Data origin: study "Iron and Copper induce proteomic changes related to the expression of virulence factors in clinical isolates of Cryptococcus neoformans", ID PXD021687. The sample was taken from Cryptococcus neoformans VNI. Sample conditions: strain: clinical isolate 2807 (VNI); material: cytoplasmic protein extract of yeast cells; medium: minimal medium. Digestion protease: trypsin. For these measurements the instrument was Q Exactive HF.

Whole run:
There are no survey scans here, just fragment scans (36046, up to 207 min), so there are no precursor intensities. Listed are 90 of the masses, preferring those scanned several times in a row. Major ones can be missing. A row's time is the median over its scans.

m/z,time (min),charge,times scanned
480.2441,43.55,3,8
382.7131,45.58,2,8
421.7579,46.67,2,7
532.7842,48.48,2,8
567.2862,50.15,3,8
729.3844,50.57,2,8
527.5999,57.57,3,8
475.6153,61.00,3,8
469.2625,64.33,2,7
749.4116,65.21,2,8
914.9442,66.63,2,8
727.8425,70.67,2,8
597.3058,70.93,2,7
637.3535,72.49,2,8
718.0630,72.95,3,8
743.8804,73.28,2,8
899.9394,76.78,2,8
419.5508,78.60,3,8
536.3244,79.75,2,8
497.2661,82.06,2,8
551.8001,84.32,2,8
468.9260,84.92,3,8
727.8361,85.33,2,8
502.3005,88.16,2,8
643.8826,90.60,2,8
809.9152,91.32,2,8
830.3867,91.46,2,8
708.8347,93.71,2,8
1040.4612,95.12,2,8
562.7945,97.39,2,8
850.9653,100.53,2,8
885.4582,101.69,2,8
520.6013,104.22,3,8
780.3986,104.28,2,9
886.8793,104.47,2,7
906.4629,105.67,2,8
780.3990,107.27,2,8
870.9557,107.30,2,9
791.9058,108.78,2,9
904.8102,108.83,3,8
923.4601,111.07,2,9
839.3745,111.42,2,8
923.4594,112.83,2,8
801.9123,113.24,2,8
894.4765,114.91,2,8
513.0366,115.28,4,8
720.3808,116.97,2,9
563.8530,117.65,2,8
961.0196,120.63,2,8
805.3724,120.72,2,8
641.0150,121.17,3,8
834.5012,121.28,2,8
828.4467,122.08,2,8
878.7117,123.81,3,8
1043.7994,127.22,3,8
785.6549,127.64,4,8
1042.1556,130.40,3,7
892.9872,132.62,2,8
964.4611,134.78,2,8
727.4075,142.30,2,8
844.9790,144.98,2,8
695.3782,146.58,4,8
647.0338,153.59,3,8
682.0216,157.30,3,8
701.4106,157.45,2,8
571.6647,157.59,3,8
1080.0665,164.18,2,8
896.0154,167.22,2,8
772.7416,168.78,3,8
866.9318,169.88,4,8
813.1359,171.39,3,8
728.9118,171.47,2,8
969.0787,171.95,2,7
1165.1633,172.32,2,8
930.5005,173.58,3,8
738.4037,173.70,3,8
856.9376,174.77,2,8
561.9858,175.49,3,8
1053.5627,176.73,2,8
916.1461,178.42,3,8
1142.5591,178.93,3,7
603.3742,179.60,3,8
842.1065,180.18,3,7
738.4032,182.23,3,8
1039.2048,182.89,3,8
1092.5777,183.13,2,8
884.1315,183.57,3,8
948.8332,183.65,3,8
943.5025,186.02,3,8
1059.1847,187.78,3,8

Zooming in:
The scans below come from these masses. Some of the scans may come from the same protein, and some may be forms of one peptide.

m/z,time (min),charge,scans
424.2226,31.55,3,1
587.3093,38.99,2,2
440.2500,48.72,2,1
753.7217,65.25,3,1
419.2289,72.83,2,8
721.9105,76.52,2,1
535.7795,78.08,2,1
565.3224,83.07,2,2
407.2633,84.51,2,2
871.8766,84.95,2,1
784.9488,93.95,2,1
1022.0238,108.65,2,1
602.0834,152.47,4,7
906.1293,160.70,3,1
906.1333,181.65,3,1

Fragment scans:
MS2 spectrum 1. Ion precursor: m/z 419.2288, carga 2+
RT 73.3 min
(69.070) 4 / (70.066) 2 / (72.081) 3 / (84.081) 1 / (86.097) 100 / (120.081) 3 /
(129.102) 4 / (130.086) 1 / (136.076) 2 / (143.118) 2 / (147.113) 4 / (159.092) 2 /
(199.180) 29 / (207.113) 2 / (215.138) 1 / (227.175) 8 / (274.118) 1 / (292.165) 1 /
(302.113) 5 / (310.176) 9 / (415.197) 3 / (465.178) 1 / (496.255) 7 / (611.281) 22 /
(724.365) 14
Peak annotations: nothing assigned
Sequences that fit: none found

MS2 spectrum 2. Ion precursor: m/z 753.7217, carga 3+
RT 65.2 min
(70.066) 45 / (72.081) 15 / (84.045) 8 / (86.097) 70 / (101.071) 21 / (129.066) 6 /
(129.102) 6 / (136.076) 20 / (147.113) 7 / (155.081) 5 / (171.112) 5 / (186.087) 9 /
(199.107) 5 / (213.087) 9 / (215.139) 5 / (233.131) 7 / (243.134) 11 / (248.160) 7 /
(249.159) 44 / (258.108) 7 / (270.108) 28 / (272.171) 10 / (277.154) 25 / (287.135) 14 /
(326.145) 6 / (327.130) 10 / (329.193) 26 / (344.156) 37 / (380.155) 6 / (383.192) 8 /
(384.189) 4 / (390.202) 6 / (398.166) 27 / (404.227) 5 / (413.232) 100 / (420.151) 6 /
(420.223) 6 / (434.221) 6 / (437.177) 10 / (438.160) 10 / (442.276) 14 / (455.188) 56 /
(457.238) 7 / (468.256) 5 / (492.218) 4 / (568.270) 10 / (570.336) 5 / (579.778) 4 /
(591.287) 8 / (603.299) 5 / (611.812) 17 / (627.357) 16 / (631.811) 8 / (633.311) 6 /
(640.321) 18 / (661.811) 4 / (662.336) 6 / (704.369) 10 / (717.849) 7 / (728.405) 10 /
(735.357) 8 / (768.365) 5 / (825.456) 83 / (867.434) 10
Peak annotations: y2 +PR (272.171); y3 +G (329.193); y4 +L (442.276); y5 +Q (570.336); y6 +G (627.357); y7 +T (728.405); y8 +P (825.456); y8++ (413.232); y12++ (611.812); b2 +IY (277.154); b6 (768.365); b7 +V (867.434); b7++ (434.221); b13++ (717.849); y8-H2O++ (404.227); y9-H2O++ (468.256); y12-NH3++ (603.299); y13-NH3++ (631.811); a2 (249.159); internal GP (155.081); internal IG (171.112); internal GQ (186.087); internal PT (199.107); internal PD (213.087); internal EQ (258.108); internal GPD (270.108); internal TGQ (287.135); internal GPDG (327.130); internal IGPD (383.192); internal GQPT (384.189); internal PDGQ (398.166); internal PHEQ (492.218); internal PHEQV (591.287); internal PHEQVI (704.369); immonium P (70.066); immonium V (72.081); immonium E-H2O (84.045); immonium L/I (86.097); immonium Q (101.071); immonium Y (136.076)
Sequences that fit:
1. IYPHEQVIGPDGQPTGQLGPR, very strong, 99%
Protein: Actin-related protein 2/3 complex subunit 3 (CNAG_04765, J9VSP1)

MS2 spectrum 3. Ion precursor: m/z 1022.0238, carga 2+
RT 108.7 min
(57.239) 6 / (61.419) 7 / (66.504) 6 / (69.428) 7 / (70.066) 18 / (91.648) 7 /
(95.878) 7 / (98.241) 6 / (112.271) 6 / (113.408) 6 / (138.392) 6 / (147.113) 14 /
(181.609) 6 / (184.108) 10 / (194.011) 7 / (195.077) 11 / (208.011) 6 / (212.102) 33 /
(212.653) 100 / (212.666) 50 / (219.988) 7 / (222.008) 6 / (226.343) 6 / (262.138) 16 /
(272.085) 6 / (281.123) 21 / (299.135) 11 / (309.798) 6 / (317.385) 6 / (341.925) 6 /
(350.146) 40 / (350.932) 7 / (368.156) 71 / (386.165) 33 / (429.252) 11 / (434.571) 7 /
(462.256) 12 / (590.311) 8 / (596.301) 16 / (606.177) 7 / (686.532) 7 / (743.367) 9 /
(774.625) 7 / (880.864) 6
Peak annotations: y1 +K (147.113); y2 +D (262.138); y4 +SL (462.256); y5 +Q (590.311); b2 +NP (212.102); b3 +S (299.135); b4 +S (386.165); b6 +PL (596.301); b7 +F (743.367); b2-NH3 (195.077); b3-H2O (281.123); b4-H2O (368.156); a2 (184.108); immonium P (70.066)
Sequences that fit:
1. NPSSPLFANVPESIQSLDK, very strong, 99%
Protein: Hydroxymethylglutaryl-CoA synthase (CNAG_02896, J9VQ15)

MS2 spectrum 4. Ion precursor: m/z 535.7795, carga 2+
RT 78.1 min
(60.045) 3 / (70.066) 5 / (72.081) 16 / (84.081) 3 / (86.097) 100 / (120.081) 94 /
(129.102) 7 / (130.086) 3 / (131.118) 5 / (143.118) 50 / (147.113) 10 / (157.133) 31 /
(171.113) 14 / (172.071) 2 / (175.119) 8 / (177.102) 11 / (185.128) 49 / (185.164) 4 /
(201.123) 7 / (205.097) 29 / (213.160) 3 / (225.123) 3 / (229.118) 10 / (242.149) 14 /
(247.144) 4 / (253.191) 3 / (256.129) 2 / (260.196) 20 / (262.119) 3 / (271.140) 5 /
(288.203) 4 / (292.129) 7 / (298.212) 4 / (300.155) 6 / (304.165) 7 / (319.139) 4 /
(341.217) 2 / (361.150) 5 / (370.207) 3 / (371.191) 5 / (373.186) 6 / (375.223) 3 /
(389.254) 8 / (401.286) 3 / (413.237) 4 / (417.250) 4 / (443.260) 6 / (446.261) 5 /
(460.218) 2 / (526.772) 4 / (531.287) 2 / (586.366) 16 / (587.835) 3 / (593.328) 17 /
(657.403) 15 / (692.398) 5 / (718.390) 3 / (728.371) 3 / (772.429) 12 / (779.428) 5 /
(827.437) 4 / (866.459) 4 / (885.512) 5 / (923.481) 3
Peak annotations: y1 +K (147.113); y2 +I (260.196); y3 +D (375.223); y4 +A (446.261); y5 +F (593.328); y6 +V (692.398); y7 +S (779.428); y8 +S (866.459); y9 +G (923.481); b2 +FG (205.097); b3 +S (292.129); y1-H2O (129.102); y1-NH3 (130.086); b4-H2O (361.150); b5-H2O (460.218); a2 (177.102); p-H2O++ (526.772); internal DI-CO (201.123); internal DI (229.118); internal VF (247.144); internal ADI (300.155); immonium S (60.045); immonium V (72.081); immonium K-NH3 (84.081); immonium L/I (86.097); immonium F (120.081)
Sequences that fit:
1. FGSSVFADIK, very strong, 99%
Protein: Aminomethyltransferase (CNAG_02818, J9VQB8)
Apparently also in the isolation window: LALDAGQIIR (2+, m/z 535.32): y1 (175.119); b2 (185.128); y2 (288.203); b3 (298.212); y3 (401.286); b4 (413.237); y5 (586.366); y6 (657.403); y7 (772.429); y8 (885.512)

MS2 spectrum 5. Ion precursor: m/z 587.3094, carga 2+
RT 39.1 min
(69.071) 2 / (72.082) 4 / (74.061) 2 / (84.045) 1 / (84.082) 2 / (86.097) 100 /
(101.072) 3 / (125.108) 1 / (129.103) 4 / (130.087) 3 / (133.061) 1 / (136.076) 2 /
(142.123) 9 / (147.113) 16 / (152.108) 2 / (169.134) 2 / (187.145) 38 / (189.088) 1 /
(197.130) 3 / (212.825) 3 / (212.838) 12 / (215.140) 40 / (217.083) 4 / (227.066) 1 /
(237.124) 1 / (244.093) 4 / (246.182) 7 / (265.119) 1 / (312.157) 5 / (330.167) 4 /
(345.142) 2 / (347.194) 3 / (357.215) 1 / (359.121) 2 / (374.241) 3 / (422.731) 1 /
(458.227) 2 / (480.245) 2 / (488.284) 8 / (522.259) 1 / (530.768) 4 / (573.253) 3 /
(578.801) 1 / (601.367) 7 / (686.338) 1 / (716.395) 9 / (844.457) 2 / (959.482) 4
Peak annotations: y1 +K (147.113); y2 +V (246.182); y3 +Q (374.241); y4 +N (488.284); y5 +L (601.367); y6 +D (716.395); y7 +Q (844.457); y7++ (422.731); y8 +D (959.482); y8++ (480.245); y9++ +T (530.768); b2 +IT (215.140); b3 +D (330.167); b4 +Q (458.227); b5 +D (573.253); b6 +L (686.338); y1-H2O (129.103); y1-NH3 (130.087); y3-NH3 (357.215); y9-NH3++ (522.259); b2-H2O (197.130); b3-H2O (312.157); a2 (187.145); p-NH3++ (578.801); internal TD-CO (189.088); internal TD (217.083); internal DQ (244.093); internal TDQ (345.142); internal DQD (359.121); immonium V (72.082); immonium T (74.061); immonium Q-NH3 (84.045); immonium K-NH3 (84.082); immonium L/I (86.097); immonium Q (101.072)
Sequences that fit:
1. ITDQDLNQVK, very strong, 99%
Protein: Aminomethyltransferase (CNAG_02818, J9VQB8)

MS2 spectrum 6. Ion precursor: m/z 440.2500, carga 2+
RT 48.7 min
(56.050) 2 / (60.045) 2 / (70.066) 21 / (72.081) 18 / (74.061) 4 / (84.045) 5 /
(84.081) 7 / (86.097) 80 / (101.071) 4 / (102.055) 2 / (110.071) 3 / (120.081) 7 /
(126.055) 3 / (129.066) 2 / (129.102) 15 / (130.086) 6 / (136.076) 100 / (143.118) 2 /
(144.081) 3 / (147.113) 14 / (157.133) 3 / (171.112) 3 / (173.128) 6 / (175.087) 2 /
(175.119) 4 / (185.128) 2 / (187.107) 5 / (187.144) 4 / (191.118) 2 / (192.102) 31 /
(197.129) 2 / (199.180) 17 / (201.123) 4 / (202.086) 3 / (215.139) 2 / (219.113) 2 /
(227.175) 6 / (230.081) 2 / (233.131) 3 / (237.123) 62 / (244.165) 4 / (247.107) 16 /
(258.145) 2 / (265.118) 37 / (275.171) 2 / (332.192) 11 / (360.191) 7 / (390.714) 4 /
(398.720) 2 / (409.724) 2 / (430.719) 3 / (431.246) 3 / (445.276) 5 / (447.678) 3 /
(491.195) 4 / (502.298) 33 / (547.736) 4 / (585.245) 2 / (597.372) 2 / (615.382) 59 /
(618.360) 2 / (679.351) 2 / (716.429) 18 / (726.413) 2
Peak annotations: y1 +K (147.113); y2 +Q (275.171); y3 +G (332.192); y4 +L (445.276); y5 +G (502.298); y6 +L (615.382); y7 +T (716.429); b2 +YT (265.118); y1-H2O (129.102); y1-NH3 (130.086); y2-NH3 (258.145); b2-H2O (247.107); b3-H2O (360.191); a2 (237.123); p-H2O++ (431.246); internal LG-CO (143.118); internal LG (171.112); internal TL-CO (187.144); internal TL-H2O (197.129); internal TL (215.139); immonium T (74.061); immonium Q-NH3 (84.045); immonium K-NH3 (84.081); immonium L/I (86.097); immonium Q (101.071); immonium Y (136.076)
Sequences that fit:
1. YTLGLGQK, very strong, 99%
Protein: Hydroxymethylglutaryl-CoA synthase (CNAG_02896, J9VQ15)

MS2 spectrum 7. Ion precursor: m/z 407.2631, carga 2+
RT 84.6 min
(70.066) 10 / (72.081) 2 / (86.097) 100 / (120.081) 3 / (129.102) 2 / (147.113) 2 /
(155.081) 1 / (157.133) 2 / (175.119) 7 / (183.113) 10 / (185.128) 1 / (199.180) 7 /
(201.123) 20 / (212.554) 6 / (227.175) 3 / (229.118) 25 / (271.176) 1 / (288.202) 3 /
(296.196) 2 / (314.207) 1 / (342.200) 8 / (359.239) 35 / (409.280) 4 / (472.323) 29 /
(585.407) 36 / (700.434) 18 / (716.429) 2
Peak annotations: y1 +R (175.119); y2 +L (288.202); y6 (700.434); b2 +LI (227.175); y2-NH3 (271.176); a2 (199.180); immonium L/I (86.097)
Sequences that fit:
1. LIGEILR, weak, 55%
2. ILIDIAR, very weak, 10%
3. none of these, very weak, 35%

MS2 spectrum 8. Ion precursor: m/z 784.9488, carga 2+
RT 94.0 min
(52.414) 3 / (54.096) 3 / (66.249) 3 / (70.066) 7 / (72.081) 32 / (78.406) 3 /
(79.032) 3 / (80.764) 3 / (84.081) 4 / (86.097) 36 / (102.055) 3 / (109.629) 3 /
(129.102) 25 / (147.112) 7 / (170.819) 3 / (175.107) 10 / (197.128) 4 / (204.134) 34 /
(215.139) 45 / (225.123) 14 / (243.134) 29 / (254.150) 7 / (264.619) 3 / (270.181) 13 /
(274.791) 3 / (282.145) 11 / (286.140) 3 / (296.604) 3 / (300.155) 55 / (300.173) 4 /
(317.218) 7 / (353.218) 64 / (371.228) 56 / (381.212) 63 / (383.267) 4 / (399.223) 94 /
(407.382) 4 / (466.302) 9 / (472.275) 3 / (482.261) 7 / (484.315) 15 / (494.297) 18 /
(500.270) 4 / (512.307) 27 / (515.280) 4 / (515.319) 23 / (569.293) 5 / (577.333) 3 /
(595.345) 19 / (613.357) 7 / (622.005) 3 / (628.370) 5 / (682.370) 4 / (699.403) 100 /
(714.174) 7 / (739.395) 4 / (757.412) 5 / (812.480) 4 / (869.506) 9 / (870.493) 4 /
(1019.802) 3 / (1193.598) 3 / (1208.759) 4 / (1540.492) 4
Peak annotations: y1 +K (147.112); y2 +G (204.134); y3 +L (317.218); y5 +PT (515.319); y7 +PS (699.403); y8 +I (812.480); y9 +G (869.506); b2 +EI (243.134); b3 +G (300.155); b4 +V (399.223); b5 +I (512.307); b6 +T (613.357); b8 +SG (757.412); b9 +I (870.493); y1-H2O (129.102); b2-H2O (225.123); b3-H2O (282.145); b4-H2O (381.212); b5-H2O (494.297); b6-H2O (595.345); b7-H2O (682.370); b8-H2O (739.395); a1 (102.055); a2 (215.139); a4 (371.228); a5 (484.315); internal IGV (270.181); internal SPT (286.140); internal IGVI (383.267); immonium P (70.066); immonium V (72.081); immonium K-NH3 (84.081); immonium L/I (86.097)
Sequences that fit:
1. EIGVITSGIPSPTLGK, very strong, 99%
Protein: Aminomethyltransferase (CNAG_02818, J9VQB8)

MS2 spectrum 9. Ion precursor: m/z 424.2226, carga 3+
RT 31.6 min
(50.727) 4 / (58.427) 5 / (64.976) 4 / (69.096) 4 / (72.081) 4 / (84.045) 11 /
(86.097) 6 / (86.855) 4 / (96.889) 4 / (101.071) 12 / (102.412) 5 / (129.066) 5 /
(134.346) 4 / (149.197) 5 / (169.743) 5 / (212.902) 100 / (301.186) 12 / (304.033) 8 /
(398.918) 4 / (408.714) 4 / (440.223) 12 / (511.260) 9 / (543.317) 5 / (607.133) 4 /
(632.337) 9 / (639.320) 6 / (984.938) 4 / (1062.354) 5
Peak annotations: y3 +PGK (301.186); y6 +PSF (632.337); b4 (440.223); b5 +A (511.260); b6 +Q (639.320); immonium Q-NH3 (84.045); immonium Q (101.071)
Sequences that fit:
1. RAPDAQPSFPGK, strong, 90%
Protein: Aminomethyltransferase (CNAG_02818, J9VQB8)

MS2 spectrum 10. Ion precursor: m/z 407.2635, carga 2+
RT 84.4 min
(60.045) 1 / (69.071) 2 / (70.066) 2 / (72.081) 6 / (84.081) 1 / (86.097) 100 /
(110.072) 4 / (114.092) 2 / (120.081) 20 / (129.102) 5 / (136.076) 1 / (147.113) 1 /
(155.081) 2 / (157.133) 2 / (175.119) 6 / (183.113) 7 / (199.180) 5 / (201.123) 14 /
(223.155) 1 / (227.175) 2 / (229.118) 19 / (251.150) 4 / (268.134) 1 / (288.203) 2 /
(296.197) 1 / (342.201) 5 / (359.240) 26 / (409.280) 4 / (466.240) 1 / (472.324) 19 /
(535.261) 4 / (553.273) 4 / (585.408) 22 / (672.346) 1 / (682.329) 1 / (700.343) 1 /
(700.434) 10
Peak annotations: y1 +R (175.119); y3 +IA (359.240); y6 +LID (700.434); b2 +IL (227.175); a2 (199.180); internal ID-CO (201.123); internal ID (229.118); internal LID (342.201); immonium L/I (86.097)
Sequences that fit:
1. ILIDIAR, weak, 55%
2. LIGEILR, very weak, 15%
3. ILDIIAR, very weak, 5%
4. none of these, very weak, 25%
Protein: Uncharacterized protein (CNAG_01303, J9VQE2), if the peptide is right

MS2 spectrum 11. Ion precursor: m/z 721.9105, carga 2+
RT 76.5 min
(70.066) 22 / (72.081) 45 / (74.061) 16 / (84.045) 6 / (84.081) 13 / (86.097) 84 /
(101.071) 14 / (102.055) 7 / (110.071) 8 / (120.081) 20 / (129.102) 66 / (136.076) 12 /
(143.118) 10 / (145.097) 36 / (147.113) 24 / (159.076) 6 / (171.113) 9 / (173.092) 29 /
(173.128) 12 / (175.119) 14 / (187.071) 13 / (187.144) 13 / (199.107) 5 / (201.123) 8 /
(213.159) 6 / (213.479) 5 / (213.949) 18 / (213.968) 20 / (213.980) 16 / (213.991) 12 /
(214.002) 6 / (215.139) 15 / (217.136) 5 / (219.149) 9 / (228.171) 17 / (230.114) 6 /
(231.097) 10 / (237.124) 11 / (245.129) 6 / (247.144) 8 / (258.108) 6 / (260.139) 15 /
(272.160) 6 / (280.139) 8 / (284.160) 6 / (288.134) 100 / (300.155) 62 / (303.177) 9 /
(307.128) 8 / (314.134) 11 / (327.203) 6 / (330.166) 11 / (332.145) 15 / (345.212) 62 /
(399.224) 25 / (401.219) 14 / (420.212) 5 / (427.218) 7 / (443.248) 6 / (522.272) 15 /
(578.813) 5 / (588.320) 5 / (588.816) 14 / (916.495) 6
Peak annotations: y1 +K (147.113); y3 +PT (345.212); y8 (916.495); b2 +DA (187.071); b3 +I (300.155); b4 +V (399.224); y1-H2O (129.102); y3-H2O (327.203); y7-H2O++ (401.219); a2 (159.076); a3 (272.160); immonium P (70.066); immonium V (72.081); immonium T (74.061); immonium K-NH3 (84.081); immonium L/I (86.097); immonium F (120.081)
Sequences that fit:
1. DAIVKPMPFVPTK, very strong, 99%
Protein: Aminomethyltransferase (CNAG_02818, J9VQB8)

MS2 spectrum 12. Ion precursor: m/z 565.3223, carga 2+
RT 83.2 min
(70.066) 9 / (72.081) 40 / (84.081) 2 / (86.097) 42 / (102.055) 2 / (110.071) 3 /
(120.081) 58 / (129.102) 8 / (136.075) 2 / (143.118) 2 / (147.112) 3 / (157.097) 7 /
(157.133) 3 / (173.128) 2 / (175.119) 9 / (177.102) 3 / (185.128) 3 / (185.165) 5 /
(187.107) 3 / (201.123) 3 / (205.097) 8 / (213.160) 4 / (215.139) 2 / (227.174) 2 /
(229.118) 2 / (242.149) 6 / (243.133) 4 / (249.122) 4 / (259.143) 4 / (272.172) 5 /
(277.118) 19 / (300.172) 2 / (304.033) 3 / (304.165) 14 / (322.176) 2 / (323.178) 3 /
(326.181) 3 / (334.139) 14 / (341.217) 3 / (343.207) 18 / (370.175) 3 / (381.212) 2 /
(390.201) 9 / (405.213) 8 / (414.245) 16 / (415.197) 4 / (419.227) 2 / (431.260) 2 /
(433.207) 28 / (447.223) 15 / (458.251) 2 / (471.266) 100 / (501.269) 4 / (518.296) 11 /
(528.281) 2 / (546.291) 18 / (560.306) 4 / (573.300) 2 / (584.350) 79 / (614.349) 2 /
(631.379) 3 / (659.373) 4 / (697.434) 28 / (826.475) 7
Peak annotations: y1 +R (175.119); y3 +PA (343.207); y4 +A (414.245); y5 +G (471.266); y6 +I (584.350); y7 +I (697.434); y8 +E (826.475); b2 +VG (157.097); b3 +F (304.165); b4 +E (433.207); b5 +I (546.291); b6 +I (659.373); y3-NH3 (326.181); b4-H2O (415.197); b5-H2O (528.281); a2 (129.102); a4 (405.213); a5 (518.296); a6 (631.379); internal GF-CO (177.102); internal GF (205.097); internal EI-CO (215.139); internal II (227.174); internal IGA (242.149); internal EI (243.133); internal FE-CO (249.122); internal FE (277.118); internal GFE (334.139); internal FEI (390.201); internal GFEI (447.223); immonium P (70.066); immonium V (72.081); immonium L/I (86.097); immonium E (102.055); immonium F (120.081)
Sequences that fit:
1. VGFEIIGAPAR, very strong, 99%
Protein: Aminomethyltransferase (CNAG_02818, J9VQB8)

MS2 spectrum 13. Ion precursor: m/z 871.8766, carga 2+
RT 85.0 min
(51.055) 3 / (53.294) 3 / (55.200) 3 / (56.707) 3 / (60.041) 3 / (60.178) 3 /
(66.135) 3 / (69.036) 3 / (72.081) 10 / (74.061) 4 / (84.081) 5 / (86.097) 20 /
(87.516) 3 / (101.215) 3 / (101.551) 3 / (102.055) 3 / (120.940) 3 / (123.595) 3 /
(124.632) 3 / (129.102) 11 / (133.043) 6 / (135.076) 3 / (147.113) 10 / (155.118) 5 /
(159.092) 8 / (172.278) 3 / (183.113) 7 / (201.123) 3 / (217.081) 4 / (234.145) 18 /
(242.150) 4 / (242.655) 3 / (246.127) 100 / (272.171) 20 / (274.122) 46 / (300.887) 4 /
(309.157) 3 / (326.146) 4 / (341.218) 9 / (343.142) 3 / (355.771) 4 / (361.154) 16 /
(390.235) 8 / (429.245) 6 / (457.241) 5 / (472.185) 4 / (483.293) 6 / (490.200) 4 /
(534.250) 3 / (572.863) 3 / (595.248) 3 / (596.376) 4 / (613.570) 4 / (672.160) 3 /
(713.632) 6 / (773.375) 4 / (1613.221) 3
Peak annotations: y1 +K (147.113); y2 +S (234.145); y4 +GV (390.235); b2 +C(+57.02)I (274.122); b3 +S (361.154); b4 +E (490.200); y1-H2O (129.102); b3-H2O (343.142); b4-H2O (472.185); a1 (133.043); a2 (246.127); internal IS-H2O (183.113); internal IS (201.123); internal SE (217.081); immonium V (72.081); immonium K-NH3 (84.081); immonium L/I (86.097); immonium E (102.055)
Sequences that fit:
1. C(+57.02)ISEDELEDFDGVSK, strong, 90%
Protein: Hydroxymethylglutaryl-CoA synthase (CNAG_02896, J9VQ15)

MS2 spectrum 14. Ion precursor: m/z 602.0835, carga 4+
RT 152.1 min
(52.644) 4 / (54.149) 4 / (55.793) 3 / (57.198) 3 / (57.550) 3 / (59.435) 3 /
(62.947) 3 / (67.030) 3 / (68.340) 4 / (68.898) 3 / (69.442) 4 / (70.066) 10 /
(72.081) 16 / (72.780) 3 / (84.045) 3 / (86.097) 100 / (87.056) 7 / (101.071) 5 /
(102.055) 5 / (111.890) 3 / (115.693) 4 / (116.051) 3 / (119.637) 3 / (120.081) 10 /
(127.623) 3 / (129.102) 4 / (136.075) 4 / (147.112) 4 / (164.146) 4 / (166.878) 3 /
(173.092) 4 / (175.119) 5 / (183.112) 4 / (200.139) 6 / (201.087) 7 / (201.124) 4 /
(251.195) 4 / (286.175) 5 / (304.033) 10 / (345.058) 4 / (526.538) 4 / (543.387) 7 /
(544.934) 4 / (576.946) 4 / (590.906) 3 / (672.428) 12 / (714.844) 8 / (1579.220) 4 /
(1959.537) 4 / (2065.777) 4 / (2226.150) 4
Peak annotations: nothing assigned
Sequences that fit: unknown

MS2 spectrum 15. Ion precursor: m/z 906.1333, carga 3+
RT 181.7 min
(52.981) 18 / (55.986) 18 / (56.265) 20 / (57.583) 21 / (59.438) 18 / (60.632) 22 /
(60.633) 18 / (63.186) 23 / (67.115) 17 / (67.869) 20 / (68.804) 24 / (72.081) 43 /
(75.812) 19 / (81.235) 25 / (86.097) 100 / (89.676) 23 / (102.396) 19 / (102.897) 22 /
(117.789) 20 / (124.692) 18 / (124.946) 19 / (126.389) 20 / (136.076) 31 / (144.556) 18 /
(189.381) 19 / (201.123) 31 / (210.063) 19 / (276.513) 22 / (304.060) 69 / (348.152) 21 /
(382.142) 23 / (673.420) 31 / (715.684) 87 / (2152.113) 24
Peak annotations: y6 (673.420); b3 +YM(+15.99)A (382.142); immonium V (72.081); immonium L/I (86.097); immonium Y (136.076)
Sequences that fit:
1. YM(+15.99)AFTDDKEDINSLALTVVSNLLK, weak, 60%
2. none of these, weak, 40%
Protein: Hydroxymethylglutaryl-CoA synthase (CNAG_02896, J9VQ15), if the peptide is right

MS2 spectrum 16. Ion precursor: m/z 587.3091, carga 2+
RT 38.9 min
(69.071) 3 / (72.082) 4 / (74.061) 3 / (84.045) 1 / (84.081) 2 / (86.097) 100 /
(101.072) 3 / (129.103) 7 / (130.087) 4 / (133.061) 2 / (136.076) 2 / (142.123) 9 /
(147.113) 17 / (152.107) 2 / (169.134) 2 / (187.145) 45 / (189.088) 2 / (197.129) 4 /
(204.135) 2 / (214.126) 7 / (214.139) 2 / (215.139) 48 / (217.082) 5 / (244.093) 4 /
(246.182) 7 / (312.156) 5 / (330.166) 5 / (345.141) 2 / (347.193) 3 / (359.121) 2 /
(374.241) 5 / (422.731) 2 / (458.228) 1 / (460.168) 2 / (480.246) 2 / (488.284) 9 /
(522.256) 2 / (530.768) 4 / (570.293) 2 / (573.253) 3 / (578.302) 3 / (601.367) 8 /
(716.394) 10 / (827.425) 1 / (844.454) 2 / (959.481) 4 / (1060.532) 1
The same precursor as scan 5 and at about the same time. Shared peaks include that scan's y4, y5, y6, y7, y7++, y8, y8++ and y9++.
Peak annotations: y1 +K (147.113); y2 +V (246.182); y3 +Q (374.241); y4 +N (488.284); y5 +L (601.367); y6 +D (716.394); y7 +Q (844.454); y7++ (422.731); y8 +D (959.481); y8++ (480.246); y9 +T (1060.532); y9++ (530.768); b2 +IT (215.139); b3 +D (330.166); b4 +Q (458.228); b5 +D (573.253); y1-H2O (129.103); y1-NH3 (130.087); y7-NH3 (827.425); y9-NH3++ (522.256); b2-H2O (197.129); b3-H2O (312.156); a2 (187.145); p-H2O++ (578.302); internal TD-CO (189.088); internal TD (217.082); internal DQ (244.093); internal TDQ (345.141); internal DQD (359.121); internal TDQD (460.168); immonium V (72.082); immonium T (74.061); immonium Q-NH3 (84.045); immonium K-NH3 (84.081); immonium L/I (86.097); immonium Q (101.072)
Sequences that fit:
1. ITDQDLNQVK, very strong, 99%
Protein: Aminomethyltransferase (CNAG_02818, J9VQB8)

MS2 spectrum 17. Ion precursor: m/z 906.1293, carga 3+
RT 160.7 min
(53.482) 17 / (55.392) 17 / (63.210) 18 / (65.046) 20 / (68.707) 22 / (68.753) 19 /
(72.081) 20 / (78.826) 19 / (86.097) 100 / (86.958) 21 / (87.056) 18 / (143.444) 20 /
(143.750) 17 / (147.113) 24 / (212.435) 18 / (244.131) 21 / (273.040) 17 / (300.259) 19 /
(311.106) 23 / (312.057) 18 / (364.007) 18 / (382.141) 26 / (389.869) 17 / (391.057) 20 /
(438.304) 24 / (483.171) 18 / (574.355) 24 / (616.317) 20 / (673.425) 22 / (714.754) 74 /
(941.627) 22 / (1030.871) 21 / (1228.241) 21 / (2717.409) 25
Peak annotations: y1 +K (147.113); y5 (574.355); y6 +V (673.425); b2 +YM(+15.99) (311.106); b3 +A (382.141); immonium V (72.081); immonium L/I (86.097); immonium N (87.056)
Sequences that fit:
1. YM(+15.99)AFTDDKEDINSLALTVVSNLLK, weak, 60%
2. none of these, weak, 40%
Protein: Hydroxymethylglutaryl-CoA synthase (CNAG_02896, J9VQ15), if the peptide is right

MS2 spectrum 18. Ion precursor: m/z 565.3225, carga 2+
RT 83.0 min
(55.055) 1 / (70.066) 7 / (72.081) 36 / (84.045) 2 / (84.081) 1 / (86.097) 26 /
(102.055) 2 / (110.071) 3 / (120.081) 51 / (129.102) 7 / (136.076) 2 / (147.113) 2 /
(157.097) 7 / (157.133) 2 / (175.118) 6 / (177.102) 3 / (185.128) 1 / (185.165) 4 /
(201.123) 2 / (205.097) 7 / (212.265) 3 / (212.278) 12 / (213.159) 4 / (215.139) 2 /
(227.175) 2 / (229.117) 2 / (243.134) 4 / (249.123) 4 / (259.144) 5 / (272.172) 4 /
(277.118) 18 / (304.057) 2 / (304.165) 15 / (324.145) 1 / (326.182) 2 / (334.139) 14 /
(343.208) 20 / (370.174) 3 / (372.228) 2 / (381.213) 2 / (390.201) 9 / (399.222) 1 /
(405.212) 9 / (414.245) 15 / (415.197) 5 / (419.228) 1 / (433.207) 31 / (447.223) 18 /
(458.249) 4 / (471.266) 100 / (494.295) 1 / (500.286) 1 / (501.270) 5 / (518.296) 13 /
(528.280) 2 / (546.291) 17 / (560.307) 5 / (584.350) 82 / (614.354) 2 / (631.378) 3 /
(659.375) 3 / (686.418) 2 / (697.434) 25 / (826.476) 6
Same precursor as scan 12 and at about the same time. Recurring here: scan 12's b6, y1, y3, y4, y5, y6, y7 and y8.
Peak annotations: y1 +R (175.118); y3 +PA (343.208); y4 +A (414.245); y5 +G (471.266); y6 +I (584.350); y7 +I (697.434); y8 +E (826.476); b2 +VG (157.097); b3 +F (304.165); b4 +E (433.207); b5 +I (546.291); b6 +I (659.375); y3-NH3 (326.182); b4-H2O (415.197); b5-H2O (528.280); a2 (129.102); a4 (405.212); a5 (518.296); a6 (631.378); internal GF-CO (177.102); internal GF (205.097); internal EI-CO (215.139); internal II (227.175); internal EI (243.134); internal FE-CO (249.123); internal FE (277.118); internal GFE (334.139); internal FEI (390.201); internal GFEI (447.223); immonium P (70.066); immonium V (72.081); immonium E-H2O (84.045); immonium L/I (86.097); immonium E (102.055); immonium F (120.081)
Sequences that fit:
1. VGFEIIGAPAR, very strong, 99%
Protein: Aminomethyltransferase (CNAG_02818, J9VQB8)

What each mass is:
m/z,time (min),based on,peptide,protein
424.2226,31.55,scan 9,RAPDAQPSFPGK,Aminomethyltransferase (J9VQB8)
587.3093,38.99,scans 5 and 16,ITDQDLNQVK,Aminomethyltransferase (J9VQB8)
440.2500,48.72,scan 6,YTLGLGQK,Hydroxymethylglutaryl-CoA synthase (J9VQ15)
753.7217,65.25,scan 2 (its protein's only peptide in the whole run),IYPHEQVIGPDGQPTGQLGPR,Actin-related protein 2/3 complex subunit 3 (J9VSP1) (rests on one peptide)
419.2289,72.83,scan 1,unassigned,-
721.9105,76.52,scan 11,DAIVKPMPFVPTK,Aminomethyltransferase (J9VQB8)
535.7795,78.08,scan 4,FGSSVFADIK,Aminomethyltransferase (J9VQB8)
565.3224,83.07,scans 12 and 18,VGFEIIGAPAR,Aminomethyltransferase (J9VQB8)
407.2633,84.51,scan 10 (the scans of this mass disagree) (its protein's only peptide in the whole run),ILIDIAR (uncertain),"Uncharacterized protein (J9VQE2), if the peptide is right (rests on one peptide)"
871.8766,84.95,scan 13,C(+57.02)ISEDELEDFDGVSK,Hydroxymethylglutaryl-CoA synthase (J9VQ15)
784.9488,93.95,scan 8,EIGVITSGIPSPTLGK,Aminomethyltransferase (J9VQB8)
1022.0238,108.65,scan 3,NPSSPLFANVPESIQSLDK,Hydroxymethylglutaryl-CoA synthase (J9VQ15)
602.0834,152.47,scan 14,unassigned,-
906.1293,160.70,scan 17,YM(+15.99)AFTDDKEDINSLALTVVSNLLK (uncertain),"Hydroxymethylglutaryl-CoA synthase (J9VQ15), if the peptide is right"
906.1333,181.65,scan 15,YM(+15.99)AFTDDKEDINSLALTVVSNLLK (uncertain),"Hydroxymethylglutaryl-CoA synthase (J9VQ15), if the peptide is right"

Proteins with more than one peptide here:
- Scans 3, 6 and 13: 3 peptides of Hydroxymethylglutaryl-CoA synthase (CNAG_02896, J9VQ15). These scans cover residues 26-40, 43-50 and 324-342 of its 498 residues. Scans 15 and 17 may belong here too.
- Scans 4, 5, 8, 9, 11, 12, 16 and 18: 6 peptides of Aminomethyltransferase (CNAG_02818, J9VQB8). These scans cover residues 195-214, 302-313, 329-339, 352-367 and 395-407 of its 410 residues.